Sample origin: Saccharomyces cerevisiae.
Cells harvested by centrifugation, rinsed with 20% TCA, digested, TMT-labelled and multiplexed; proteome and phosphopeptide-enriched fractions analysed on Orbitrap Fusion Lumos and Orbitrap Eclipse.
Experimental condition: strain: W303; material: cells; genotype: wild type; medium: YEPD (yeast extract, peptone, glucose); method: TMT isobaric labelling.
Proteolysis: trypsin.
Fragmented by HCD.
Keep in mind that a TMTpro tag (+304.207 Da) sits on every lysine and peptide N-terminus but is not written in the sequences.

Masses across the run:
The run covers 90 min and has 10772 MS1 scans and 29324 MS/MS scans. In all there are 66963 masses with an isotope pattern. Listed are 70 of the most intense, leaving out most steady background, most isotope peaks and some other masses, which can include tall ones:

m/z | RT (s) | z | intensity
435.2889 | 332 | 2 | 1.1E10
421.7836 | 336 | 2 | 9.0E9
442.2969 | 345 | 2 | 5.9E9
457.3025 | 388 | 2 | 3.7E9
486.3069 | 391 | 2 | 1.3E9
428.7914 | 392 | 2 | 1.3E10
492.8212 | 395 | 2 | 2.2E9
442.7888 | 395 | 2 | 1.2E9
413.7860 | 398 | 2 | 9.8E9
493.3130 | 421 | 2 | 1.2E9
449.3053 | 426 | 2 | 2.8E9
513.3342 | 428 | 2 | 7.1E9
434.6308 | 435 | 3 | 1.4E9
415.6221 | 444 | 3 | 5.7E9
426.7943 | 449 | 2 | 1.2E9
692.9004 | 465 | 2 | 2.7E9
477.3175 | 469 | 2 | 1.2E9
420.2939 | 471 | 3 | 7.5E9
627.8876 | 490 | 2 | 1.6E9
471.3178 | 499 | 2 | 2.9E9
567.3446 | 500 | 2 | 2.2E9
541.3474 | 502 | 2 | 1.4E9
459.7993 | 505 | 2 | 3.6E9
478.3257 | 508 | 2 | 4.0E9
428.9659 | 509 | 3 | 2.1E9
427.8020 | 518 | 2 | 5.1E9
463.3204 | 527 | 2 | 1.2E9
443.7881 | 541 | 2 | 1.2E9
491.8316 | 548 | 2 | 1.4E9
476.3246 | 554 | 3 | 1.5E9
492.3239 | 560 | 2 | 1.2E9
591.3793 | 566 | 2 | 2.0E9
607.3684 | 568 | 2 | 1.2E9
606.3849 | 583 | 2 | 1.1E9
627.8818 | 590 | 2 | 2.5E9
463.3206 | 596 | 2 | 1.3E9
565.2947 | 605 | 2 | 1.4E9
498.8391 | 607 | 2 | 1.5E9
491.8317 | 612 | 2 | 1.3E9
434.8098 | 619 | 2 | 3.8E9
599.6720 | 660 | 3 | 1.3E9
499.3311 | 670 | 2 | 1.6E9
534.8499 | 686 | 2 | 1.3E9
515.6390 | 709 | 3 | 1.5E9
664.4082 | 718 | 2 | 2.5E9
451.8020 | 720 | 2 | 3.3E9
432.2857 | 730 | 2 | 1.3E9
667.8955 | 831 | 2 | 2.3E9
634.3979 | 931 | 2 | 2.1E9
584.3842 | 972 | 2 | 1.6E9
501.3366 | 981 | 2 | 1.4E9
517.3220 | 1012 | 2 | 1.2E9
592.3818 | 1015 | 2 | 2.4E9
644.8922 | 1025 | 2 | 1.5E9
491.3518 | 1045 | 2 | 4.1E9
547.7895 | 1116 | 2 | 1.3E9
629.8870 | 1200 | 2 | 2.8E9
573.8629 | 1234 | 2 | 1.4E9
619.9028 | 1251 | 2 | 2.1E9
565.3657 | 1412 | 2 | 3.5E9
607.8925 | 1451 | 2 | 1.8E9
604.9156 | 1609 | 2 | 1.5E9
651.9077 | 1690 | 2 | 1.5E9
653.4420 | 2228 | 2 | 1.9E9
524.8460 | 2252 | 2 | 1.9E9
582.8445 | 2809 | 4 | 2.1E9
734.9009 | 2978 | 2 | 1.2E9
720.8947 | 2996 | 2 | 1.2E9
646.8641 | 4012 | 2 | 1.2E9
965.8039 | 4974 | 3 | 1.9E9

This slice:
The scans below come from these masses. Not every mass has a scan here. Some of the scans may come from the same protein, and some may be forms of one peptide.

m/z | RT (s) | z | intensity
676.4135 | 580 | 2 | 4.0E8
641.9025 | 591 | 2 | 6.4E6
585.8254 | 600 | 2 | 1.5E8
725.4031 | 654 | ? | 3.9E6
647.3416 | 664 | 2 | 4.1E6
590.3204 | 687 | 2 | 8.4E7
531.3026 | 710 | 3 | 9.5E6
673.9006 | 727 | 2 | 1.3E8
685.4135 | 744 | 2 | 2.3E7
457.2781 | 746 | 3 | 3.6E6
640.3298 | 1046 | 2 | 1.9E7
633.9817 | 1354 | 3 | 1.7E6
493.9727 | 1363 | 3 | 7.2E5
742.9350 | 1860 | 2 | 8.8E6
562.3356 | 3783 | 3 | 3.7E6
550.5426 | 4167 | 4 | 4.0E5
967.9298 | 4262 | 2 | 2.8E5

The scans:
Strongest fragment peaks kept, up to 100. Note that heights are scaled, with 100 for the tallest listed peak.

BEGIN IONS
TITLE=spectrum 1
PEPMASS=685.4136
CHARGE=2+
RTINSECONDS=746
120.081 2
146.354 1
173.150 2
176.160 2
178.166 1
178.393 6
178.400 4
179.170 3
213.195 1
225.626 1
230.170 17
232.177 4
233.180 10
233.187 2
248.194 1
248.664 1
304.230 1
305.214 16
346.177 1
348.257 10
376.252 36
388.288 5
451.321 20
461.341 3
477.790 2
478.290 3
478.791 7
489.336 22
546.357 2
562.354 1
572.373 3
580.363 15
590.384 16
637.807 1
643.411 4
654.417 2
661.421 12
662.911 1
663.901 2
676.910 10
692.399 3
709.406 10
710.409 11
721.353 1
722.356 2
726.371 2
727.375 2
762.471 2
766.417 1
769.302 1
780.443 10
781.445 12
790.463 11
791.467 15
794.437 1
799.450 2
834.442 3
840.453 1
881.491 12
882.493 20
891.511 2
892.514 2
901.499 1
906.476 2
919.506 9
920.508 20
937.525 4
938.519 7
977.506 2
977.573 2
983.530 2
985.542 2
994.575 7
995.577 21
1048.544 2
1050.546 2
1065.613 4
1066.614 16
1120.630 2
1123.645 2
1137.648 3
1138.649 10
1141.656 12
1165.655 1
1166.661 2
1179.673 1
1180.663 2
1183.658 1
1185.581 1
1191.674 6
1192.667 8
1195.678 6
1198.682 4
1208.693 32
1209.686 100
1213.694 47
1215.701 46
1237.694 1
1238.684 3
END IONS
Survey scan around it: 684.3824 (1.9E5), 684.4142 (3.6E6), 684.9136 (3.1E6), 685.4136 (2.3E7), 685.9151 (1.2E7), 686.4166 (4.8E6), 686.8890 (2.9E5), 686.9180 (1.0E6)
Sequence: ALTAEEK (prob. 0.99)
Source protein: Non-histone chromosomal protein 6B (NHP6B, P11633)
Peak labels:
b1 376.252
b2 489.336
y1 451.321
whole tag 305.214
b3 590.384
y2 580.363
b4 661.421
y5 881.491
b5 790.463
a1 348.257
y4 780.443
y3 709.406
b6 919.506
y6 994.575
b4-H2O 643.411
b3-H2O 572.373
a2 461.341
a5 762.471
a6 891.511
y2-H2O 562.354
b6-H2O 901.499

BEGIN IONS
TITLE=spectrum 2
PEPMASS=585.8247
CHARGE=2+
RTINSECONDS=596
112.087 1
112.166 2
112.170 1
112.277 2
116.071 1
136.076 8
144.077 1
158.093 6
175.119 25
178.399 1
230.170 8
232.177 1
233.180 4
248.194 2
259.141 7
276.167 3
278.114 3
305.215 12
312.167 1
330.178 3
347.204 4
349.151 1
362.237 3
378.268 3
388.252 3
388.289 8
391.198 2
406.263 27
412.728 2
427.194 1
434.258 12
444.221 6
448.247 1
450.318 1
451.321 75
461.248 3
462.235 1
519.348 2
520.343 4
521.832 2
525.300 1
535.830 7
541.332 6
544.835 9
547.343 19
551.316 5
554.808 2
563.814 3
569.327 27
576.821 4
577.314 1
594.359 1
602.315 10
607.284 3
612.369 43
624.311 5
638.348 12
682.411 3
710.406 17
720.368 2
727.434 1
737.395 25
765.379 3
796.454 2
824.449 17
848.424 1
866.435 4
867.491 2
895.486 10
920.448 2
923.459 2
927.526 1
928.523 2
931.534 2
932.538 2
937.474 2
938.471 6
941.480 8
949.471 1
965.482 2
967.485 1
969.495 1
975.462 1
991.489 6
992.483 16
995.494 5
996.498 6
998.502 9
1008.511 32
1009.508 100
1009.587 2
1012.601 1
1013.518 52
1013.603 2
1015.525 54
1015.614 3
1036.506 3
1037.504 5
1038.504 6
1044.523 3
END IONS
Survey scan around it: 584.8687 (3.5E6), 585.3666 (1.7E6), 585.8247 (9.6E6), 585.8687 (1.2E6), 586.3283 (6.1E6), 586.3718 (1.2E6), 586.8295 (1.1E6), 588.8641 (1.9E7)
Sequence: ELYNATR (prob. 0.99)
Source protein: Non-histone chromosomal protein 6B (NHP6B, P11633)
Peak labels:
a1 406.263
y6 737.395
y1 175.119
b2 547.343
b3 710.406
b4 824.449
whole tag 305.215
b1 434.258
b5 895.486
imm(Y) 136.076
y2-NH3 259.141
y1-NH3 158.093
y4-NH3 444.221
y5 624.311
y3 347.204
precursor-H2O 2+ 576.821
y2 276.167
y4 461.248
y3-NH3 330.178
a3 682.411
y5-NH3 607.284
internal LYN 391.198
a5 867.491
y6-NH3 720.368
a4 796.454
a2 519.348
precursor-NH3 2+ 577.314
internal YNA 349.151
internal LYNA 462.235
imm(R-NH3) 112.087

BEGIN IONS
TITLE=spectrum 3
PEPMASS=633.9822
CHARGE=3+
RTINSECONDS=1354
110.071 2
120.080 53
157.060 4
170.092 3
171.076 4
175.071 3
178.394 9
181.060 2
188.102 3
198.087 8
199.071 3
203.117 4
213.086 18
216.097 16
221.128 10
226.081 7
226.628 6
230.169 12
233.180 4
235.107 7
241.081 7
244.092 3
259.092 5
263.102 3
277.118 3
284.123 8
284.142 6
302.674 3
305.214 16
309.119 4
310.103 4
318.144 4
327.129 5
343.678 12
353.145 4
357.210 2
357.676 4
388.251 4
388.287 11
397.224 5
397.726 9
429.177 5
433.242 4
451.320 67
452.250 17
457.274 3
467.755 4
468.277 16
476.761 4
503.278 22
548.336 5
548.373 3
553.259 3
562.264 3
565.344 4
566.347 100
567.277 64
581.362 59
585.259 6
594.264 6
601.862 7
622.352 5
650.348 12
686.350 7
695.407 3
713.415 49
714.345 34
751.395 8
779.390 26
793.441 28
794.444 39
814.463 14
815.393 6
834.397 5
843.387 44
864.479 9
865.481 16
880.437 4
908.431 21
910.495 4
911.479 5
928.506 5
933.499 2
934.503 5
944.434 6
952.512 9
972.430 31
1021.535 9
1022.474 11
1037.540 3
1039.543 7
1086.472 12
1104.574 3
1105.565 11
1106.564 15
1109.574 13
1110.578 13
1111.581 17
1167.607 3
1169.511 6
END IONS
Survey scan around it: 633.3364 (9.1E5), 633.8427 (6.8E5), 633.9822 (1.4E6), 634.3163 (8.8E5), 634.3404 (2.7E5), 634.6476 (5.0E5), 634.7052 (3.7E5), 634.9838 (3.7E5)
Sequence: M[+15.9949]DFEENTFDK (prob. 0.99)
Source protein: Sterol 24-C-methyltransferase ERG6 (ERG6, P25087)
Peak labels:
y2 566.347
y1 451.320
b2 567.277
imm(F) 120.080
y3 713.415
b4 843.387
b3 714.345
b5 972.430
b4-CH4SO 779.390
b2-CH4SO 503.278
b5-CH4SO 908.431
b1 452.250
internal NT 216.097
whole tag 305.214
y4 814.463
b3-CH4SO 650.348
b6 1086.472
b6-CH4SO 1022.474
internal NT-H2O 198.087
a3 686.350
internal EN-H2O 226.081
internal DF-CO 235.107
internal EE-H2O 241.081
y6-H2O 1039.543
a5 944.434
a4 815.393
b7-H2O 1169.511
internal EE 259.092
y5 928.506
y5-NH3 911.479
y2-H2O 548.336
y5-H2O 910.495
internal EN 244.092
internal DF 263.102
internal NT-CO 188.102
y3-H2O 695.407
internal FE 277.118
y3 2+ 357.210

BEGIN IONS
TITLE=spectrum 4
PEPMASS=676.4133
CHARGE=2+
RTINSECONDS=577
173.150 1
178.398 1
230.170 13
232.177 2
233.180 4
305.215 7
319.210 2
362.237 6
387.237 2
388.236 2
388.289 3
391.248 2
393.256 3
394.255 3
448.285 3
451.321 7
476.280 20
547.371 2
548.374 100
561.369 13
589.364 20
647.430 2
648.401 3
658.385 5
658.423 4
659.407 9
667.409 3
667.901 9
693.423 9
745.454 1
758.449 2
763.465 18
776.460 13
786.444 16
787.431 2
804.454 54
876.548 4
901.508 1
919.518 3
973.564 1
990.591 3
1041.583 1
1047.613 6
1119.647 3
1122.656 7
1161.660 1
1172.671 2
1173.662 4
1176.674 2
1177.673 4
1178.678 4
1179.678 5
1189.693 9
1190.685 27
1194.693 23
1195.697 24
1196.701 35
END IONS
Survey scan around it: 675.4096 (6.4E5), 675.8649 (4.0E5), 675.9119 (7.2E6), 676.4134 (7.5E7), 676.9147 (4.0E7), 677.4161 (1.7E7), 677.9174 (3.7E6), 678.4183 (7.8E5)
Sequence: GNISQPK (prob. 0.98)
Source protein: Large ribosomal subunit protein eL32 (RPL32, P38061)
Peak labels:
y2 548.374
b5 804.454
b3 589.364
b2 476.280
y4 763.465
b5-H2O 786.444
a3 561.369
a5 776.460
precursor-NH3 2+ 667.901
y3-NH3 659.407
whole tag 305.215
y1 451.321
b1 362.237
b4-H2O 658.385
y5 876.548
y3-H2O 658.423
y6 990.591
precursor-H2O 2+ 667.409
a2 448.285
b5-NH3 787.431
b6 901.508
y4-H2O 745.454
y6-NH3 973.564

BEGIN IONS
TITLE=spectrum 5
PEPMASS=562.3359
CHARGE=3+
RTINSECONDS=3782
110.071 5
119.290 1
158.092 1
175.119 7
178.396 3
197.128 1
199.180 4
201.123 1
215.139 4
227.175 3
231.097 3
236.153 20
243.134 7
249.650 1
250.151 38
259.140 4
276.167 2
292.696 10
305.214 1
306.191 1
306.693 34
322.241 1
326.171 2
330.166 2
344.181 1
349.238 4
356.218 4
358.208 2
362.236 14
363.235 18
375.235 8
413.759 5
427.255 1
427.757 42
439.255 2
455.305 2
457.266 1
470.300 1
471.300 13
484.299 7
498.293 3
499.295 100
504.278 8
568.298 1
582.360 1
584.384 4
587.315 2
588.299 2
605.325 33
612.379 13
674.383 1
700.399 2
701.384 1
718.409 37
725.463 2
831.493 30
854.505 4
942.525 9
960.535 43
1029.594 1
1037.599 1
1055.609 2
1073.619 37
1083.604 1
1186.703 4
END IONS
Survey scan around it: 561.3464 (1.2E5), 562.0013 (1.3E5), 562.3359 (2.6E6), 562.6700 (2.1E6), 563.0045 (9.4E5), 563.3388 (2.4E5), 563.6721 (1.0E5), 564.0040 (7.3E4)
Sequence: no confident match

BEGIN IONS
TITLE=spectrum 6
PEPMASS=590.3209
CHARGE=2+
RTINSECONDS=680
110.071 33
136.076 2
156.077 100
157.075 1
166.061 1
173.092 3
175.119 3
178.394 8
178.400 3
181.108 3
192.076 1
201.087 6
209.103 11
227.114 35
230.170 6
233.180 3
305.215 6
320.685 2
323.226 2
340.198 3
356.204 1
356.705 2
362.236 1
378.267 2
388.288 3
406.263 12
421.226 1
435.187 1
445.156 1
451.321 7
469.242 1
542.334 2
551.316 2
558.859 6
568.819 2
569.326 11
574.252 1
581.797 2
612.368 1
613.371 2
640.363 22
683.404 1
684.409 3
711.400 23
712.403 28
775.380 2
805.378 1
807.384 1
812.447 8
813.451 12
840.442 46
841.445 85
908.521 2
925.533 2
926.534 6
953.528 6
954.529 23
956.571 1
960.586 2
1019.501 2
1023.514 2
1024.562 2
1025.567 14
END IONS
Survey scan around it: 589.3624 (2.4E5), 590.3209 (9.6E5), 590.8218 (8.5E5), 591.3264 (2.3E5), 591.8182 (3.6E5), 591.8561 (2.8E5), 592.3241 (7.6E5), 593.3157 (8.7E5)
Sequence: TYAAEIAH (prob. 0.99)
Source protein: Large ribosomal subunit protein eL32 (RPL32, P38061)
Peak labels:
y1 156.077
b5 840.442
y2 227.114
imm(H) 110.071
b4 711.400
b3 640.363
b1 406.263
b2 569.326
y2-H2O 209.103
a5 812.447
whole tag 305.215
b6 953.528
internal AE 201.087
y3 340.198
internal AE-CO 173.092
b7 1024.562
a1 378.267
b2-H2O 551.316
imm(Y) 136.076
a6 925.533
a4 683.404
a3 612.368
internal YAAE 435.187
y4 469.242

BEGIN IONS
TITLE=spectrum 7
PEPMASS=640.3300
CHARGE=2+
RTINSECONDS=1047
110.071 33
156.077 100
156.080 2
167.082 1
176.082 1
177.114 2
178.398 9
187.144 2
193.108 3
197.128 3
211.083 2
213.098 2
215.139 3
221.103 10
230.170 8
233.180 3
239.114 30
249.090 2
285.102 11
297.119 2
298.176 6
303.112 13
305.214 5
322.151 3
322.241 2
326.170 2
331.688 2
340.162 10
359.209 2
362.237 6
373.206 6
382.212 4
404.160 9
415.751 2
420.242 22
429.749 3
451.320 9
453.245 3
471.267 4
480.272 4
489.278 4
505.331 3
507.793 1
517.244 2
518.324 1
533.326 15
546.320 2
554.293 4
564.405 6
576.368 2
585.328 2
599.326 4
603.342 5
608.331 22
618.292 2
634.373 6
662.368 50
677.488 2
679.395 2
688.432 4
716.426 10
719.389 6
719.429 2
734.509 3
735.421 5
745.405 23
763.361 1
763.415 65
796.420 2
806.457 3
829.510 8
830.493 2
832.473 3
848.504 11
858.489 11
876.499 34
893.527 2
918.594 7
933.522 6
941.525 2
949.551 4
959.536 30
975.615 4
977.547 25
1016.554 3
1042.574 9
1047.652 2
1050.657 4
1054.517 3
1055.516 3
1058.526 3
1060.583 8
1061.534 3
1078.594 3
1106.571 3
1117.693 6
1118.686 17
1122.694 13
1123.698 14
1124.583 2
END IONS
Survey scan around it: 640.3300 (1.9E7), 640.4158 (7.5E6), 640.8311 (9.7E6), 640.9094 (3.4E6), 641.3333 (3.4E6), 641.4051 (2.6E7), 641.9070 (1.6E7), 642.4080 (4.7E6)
Sequence: DLETLTM[+15.9949]H (prob. 0.99)
Source protein: Large ribosomal subunit protein eL32 (RPL32, P38061)
Peak labels:
y1 156.077
b4 763.415
b3 662.368
b5 876.499
imm(H) 110.071
y2-CH4SO 239.114
b6-H2O 959.536
b6 977.547
b4-H2O 745.405
b1 420.242
precursor-CH4SO 2+ 608.331
b2 533.326
y2 303.112
y2-H2O 285.102
a5 848.504
b5-H2O 858.489
y3-CH4SO 340.162
y3 404.160
b7-CH4SO 1060.583
a3 634.373
a4 735.421
whole tag 305.214
a6 949.551
y5-CH4SO 554.293
y4-CH4SO 453.245
b7-H2O 1106.571
internal TL-H2O 197.128
a2 505.331
internal TL 215.139
y5 618.292
internal TL-CO 187.144
y4 517.244
b7 1124.583
y7-CH4SO 796.420
internal TM[+15.9949] 249.090

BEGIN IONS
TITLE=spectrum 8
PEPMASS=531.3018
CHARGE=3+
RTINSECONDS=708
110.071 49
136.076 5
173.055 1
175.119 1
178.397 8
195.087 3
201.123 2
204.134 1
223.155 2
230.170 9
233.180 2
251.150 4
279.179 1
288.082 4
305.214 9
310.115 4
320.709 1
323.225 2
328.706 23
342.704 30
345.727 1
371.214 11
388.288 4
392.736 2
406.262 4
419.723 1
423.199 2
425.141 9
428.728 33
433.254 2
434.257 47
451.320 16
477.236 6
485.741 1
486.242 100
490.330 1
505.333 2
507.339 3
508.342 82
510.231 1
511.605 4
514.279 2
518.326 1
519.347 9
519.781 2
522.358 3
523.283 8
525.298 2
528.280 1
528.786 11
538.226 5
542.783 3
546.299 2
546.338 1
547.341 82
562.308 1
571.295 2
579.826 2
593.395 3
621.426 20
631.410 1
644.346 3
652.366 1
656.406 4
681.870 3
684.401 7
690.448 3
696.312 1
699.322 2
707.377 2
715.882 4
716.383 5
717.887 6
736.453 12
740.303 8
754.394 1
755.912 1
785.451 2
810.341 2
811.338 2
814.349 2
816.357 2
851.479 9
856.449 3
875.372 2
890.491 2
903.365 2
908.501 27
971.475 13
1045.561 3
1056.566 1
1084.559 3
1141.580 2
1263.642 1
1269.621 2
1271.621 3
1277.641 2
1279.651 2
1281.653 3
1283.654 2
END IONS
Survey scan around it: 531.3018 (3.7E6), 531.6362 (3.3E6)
Sequence: ELHGDDIGK (prob. 0.99)
Source protein: Sterol 24-C-methyltransferase ERG6 (ERG6, P25087)
Peak labels:
b6 2+ 486.242
b2 547.341
y2 508.342
imm(H) 110.071
b1 434.257
b5 2+ 428.728
b3 2+ 342.704
y6 908.501
y3 621.426
y1 451.320
b6 971.475
y4 736.453
b4 2+ 371.214
a2 519.347
internal HGDD 425.141
y5 851.479
whole tag 305.214
y7 2+ 523.283
b3 684.401
b6-H2O 2+ 477.236
internal GDD 288.082
a3 656.406
a1 406.262
internal HGD 310.115
internal LH 251.150
y7 1045.561
b7 1084.559
internal HG 195.087
b7 2+ 542.783
b5 856.449
y8 2+ 579.826
b8 2+ 571.295
internal LH-CO 223.155
precursor-H2O 3+ 525.298
y6-H2O 890.491
b8 1141.580
y7-H2O 2+ 514.279
internal LHGD 423.199
b5-H2O 2+ 419.723
internal GD 173.055
a7 1056.566
y2-H2O 490.330

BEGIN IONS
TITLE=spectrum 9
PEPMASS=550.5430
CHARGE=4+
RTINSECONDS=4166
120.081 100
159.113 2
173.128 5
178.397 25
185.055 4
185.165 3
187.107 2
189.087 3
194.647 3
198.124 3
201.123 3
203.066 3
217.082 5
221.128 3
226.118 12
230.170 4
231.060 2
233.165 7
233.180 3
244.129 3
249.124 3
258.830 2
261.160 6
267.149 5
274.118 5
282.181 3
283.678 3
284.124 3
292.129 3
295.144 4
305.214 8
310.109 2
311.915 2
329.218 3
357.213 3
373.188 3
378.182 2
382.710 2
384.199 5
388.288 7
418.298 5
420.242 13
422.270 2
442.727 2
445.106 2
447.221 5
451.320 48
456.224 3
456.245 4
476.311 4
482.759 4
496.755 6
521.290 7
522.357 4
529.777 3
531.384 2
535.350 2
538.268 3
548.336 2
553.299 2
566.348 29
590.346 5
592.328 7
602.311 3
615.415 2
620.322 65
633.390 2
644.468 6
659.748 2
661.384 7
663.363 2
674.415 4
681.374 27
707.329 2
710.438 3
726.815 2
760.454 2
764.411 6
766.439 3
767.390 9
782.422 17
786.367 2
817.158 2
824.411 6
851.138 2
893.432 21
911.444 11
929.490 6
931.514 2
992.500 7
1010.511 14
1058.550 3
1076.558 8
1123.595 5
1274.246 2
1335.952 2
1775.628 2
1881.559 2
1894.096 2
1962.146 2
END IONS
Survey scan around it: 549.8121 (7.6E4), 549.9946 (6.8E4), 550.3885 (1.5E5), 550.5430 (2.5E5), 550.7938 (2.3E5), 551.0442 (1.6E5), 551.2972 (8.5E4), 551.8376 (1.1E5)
Sequence: DEAFGSVIFFTDDK (prob. 0.99)
Source protein: Putative nitroreductase HBN1 (HBN1, Q96VH4)
Peak labels:
imm(F) 120.081
b3 620.322
y1 451.320
y2 566.348
y3 681.374
b6-H2O 893.432
y4 782.422
b7 1010.511
b1 420.242
internal GSV-H2O 226.118
b6 911.444
b4 767.390
whole tag 305.214
y6 1076.558
a2 521.290
internal IF-CO 233.165
b7-H2O 992.500
a3 592.328
y5 929.490
internal IF 261.160
b5 824.411
y4-H2O 764.411
internal FF-CO 267.149
internal FGS-H2O 274.118
b8 1123.595
internal TD 217.082
internal FF 295.144
y5-H2O 2+ 456.245
internal FT 249.124
b3-H2O 602.311
y6-H2O 1058.550
y2 2+ 283.678
internal FT-CO 221.128
internal FGS 292.129
internal GSV 244.129
internal TD-CO 189.087
internal GSVI 357.213
internal DD-CO 203.066
y6-H2O 2+ 529.777
y4-H2O 2+ 382.710
internal SV 187.107
internal SV-CO 159.113
internal DD 231.060
y2-H2O 548.336
y3-H2O 663.363

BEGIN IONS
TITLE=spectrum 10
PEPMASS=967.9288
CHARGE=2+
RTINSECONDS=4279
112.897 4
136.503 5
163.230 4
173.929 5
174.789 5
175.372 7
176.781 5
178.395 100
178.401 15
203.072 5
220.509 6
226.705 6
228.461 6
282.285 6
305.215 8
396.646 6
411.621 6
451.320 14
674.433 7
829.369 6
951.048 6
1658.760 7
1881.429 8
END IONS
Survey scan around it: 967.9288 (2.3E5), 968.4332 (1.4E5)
Sequence: unidentified

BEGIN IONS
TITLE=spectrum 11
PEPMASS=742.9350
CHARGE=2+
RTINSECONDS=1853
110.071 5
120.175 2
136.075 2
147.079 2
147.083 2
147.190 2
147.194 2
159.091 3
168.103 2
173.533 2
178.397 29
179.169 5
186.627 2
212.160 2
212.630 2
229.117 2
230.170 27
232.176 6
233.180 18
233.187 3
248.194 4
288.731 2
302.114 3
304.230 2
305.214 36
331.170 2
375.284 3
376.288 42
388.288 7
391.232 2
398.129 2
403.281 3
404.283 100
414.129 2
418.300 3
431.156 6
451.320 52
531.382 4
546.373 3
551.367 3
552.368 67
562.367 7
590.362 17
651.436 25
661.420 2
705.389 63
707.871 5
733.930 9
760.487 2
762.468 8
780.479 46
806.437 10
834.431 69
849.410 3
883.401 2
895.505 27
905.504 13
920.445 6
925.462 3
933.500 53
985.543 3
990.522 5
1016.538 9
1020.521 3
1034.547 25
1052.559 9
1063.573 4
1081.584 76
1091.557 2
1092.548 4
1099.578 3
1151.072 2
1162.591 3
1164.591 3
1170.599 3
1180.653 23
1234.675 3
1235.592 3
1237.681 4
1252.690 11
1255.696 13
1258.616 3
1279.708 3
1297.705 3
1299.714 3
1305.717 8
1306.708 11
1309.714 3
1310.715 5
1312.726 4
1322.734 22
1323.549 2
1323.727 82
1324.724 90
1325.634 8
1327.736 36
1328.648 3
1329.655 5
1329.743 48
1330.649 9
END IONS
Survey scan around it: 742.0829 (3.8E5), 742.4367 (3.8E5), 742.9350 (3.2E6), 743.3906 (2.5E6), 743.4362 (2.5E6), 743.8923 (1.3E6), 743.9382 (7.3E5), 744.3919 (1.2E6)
Sequence: VWDEVTK (prob. 0.99)
Source protein: Putative nitroreductase HBN1 (HBN1, Q96VH4)
Peak labels:
b1 404.283
y6 1081.584
b4 834.431
y2 552.368
b3 705.389
b5 933.500
y1 451.320
y4 780.479
a1 376.288
whole tag 305.214
y5 895.505
b6 1034.547
y3 651.436
b2 590.362
a5 905.504
a4 806.437
b6-H2O 1016.538
precursor-H2O 2+ 733.930
y4-H2O 762.468
a2 562.367
internal WDE 431.156
y6-H2O 1063.573
imm(W) 159.091
internal WD 302.114
internal EV 229.117

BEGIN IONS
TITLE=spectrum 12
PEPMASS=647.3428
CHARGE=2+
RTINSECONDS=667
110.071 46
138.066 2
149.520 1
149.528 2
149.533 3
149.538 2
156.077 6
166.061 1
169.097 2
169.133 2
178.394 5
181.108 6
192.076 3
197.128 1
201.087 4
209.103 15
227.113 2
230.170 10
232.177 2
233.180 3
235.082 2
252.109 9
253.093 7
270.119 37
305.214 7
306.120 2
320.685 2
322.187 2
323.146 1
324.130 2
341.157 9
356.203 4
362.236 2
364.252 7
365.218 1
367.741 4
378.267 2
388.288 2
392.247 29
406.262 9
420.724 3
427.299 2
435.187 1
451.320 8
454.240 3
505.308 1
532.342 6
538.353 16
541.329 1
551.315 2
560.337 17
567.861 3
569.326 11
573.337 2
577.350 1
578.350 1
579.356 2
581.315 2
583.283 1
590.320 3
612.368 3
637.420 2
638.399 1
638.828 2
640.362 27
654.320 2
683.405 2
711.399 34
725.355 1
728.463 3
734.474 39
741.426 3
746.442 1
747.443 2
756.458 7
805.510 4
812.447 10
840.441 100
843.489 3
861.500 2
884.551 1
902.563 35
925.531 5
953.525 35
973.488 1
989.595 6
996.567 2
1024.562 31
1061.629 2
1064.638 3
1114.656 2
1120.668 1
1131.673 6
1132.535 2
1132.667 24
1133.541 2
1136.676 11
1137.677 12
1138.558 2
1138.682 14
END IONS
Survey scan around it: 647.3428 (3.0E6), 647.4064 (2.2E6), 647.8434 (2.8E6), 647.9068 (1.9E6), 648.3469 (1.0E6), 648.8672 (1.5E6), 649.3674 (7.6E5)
Against scan 6, the neutral mass is about 114.04 Da heavier. The peaks in common include scan 6's b1, b2, b3, b4, b5, b6 and b7. Shifted by that mass: that scan's y1 to 270.119 (y2 here), y2 to 341.157 (y3 here), y3 to 454.240 (y4 here), y4 to 583.283 (y5 here).
Sequence: TYAAEIAHN (prob. 0.99)
Source protein: Large ribosomal subunit protein eL32 (RPL32, P38061)
Peak labels:
b5 840.441
imm(H) 110.071
y2 270.119
b6 953.525
b4 711.399
b7 1024.562
b3 640.362
internal AH 209.103
b2 569.326
a5 812.447
y3 341.157
b1 406.262
y2-H2O 252.109
whole tag 305.214
y2-NH3 253.093
internal AH-CO 181.108
a6 925.531
internal AE 201.087
y4 454.240
a3 612.368
internal IAH 322.187
a4 683.405
precursor-NH3 2+ 638.828
a7 996.567
b8 2+ 581.315
y3-NH3 324.130
a1 378.267
y6 654.320
b2-H2O 551.315
y3-H2O 323.146
y5 583.283
y7 725.355
internal YAAE 435.187
a2 541.329

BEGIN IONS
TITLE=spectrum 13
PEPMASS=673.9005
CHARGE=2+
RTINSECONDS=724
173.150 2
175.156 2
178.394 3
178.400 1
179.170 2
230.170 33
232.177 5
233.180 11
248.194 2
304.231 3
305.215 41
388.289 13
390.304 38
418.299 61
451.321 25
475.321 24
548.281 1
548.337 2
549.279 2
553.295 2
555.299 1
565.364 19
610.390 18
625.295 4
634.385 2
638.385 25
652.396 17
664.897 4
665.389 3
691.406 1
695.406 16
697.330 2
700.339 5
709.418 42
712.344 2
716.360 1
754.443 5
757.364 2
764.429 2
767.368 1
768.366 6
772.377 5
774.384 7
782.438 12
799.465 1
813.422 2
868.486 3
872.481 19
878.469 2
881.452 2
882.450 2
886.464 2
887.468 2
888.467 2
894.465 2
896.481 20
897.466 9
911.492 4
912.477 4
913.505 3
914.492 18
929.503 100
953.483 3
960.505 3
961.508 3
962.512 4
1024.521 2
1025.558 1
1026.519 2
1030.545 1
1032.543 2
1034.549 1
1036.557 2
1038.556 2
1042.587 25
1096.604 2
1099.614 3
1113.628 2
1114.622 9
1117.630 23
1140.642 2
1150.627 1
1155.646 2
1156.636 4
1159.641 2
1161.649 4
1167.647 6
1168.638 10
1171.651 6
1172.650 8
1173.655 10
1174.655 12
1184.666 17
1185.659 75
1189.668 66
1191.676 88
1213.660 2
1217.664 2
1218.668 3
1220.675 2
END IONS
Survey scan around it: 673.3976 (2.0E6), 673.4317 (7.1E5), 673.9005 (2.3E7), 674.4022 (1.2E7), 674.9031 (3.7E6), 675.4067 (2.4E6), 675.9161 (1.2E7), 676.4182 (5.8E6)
Sequence: IGYGSNK (prob. 0.99)
Source protein: Large ribosomal subunit protein eL32 (RPL32, P38061)
Peak labels:
y6 929.503
b1 418.299
y4 709.418
whole tag 305.215
a1 390.304
y1 451.321
b3 638.385
b2 475.321
b6 896.481
y2 565.364
y5 872.481
a3 610.390
y3 652.396
b4 695.406
b5 782.438
a5 754.443
y6-NH3 912.477
precursor-H2O 2+ 664.897
y6-H2O 911.492
a6 868.486
precursor-NH3 2+ 665.389
y2-NH3 548.337
y3-H2O 634.385
b6-H2O 878.469
b5-H2O 764.429
y4-H2O 691.406

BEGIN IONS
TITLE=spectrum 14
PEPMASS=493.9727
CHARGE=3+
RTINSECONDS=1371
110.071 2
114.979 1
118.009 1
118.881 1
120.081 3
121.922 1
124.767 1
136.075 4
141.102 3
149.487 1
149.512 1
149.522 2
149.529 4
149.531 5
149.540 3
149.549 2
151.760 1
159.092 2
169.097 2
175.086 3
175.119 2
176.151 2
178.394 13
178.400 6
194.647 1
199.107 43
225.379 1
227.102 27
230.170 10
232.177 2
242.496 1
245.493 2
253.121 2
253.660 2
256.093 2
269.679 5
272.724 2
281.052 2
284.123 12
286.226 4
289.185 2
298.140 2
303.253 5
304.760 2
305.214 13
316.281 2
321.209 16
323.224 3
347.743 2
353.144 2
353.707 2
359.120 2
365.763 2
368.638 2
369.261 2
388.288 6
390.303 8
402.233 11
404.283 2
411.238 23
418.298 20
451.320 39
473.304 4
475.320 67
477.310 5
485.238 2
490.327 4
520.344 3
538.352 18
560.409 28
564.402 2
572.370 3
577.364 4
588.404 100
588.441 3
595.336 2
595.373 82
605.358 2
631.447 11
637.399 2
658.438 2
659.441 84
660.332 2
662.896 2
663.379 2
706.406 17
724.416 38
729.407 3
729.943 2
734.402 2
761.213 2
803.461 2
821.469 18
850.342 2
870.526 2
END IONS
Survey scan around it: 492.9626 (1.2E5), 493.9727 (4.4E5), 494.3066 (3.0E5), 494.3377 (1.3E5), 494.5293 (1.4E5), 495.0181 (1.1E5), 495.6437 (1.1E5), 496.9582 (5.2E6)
Sequence: LGLAPEGSK (prob. 0.99)
Source protein: Sterol 24-C-methyltransferase ERG6 (ERG6, P25087)
Peak labels:
b3 588.404
b4 659.441
y3 595.373
b2 475.320
internal PE-CO 199.107
y1 451.320
y4 724.416
a3 560.409
internal PE 227.102
y5 2+ 411.238
b1 418.298
y5 821.469
y2 538.352
y4-H2O 706.406
whole tag 305.214
internal PEG 284.123
y5-H2O 2+ 402.233
a4 631.447
a1 390.303
y2 2+ 269.679
y3-H2O 577.364
y2-H2O 520.344
internal AP-CO 141.102
y5-H2O 803.461
y4-H2O 2+ 353.707
internal APE 298.140
y3-H2O 2+ 289.185
internal AP 169.097

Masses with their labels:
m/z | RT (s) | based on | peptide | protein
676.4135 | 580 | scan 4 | GNISQPK | RPL32
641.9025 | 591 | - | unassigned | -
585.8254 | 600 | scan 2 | ELYNATR | NHP6B
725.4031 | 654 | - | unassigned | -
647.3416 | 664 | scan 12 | TYAAEIAHN | RPL32
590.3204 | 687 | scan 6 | TYAAEIAH | RPL32
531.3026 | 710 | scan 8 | ELHGDDIGK | ERG6
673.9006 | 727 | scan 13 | IGYGSNK | RPL32
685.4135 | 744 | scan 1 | ALTAEEK | NHP6B
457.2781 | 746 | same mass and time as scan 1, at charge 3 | ALTAEEK | NHP6B
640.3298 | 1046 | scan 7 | DLETLTM[+15.9949]H | RPL32
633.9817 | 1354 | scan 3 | M[+15.9949]DFEENTFDK | ERG6
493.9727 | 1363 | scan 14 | LGLAPEGSK | ERG6
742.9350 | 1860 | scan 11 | VWDEVTK | HBN1
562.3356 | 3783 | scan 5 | unassigned | -
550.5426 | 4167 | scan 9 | DEAFGSVIFFTDDK | HBN1
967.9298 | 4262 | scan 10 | unassigned | -

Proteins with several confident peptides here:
- Scans 1 and 2: 2 peptides of Non-histone chromosomal protein 6B (NHP6B, P11633). These scans cover residues 67-73 and 92-98 of its 99 residues.
- Scans 3, 8 and 14: 3 peptides of Sterol 24-C-methyltransferase ERG6 (ERG6, P25087). These scans cover residues 16-24, 181-190 and 327-335 of its 383 residues.
- Scans 4, 6, 7, 12 and 13: 5 peptides of Large ribosomal subunit protein eL32 (RPL32, P38061). These scans cover residues 48-61, 81-88 and 91-99 of its 130 residues.
- Scans 9 and 11: 2 peptides of Putative nitroreductase HBN1 (HBN1, Q96VH4). These scans cover residues 66-72 and 88-101 of its 193 residues.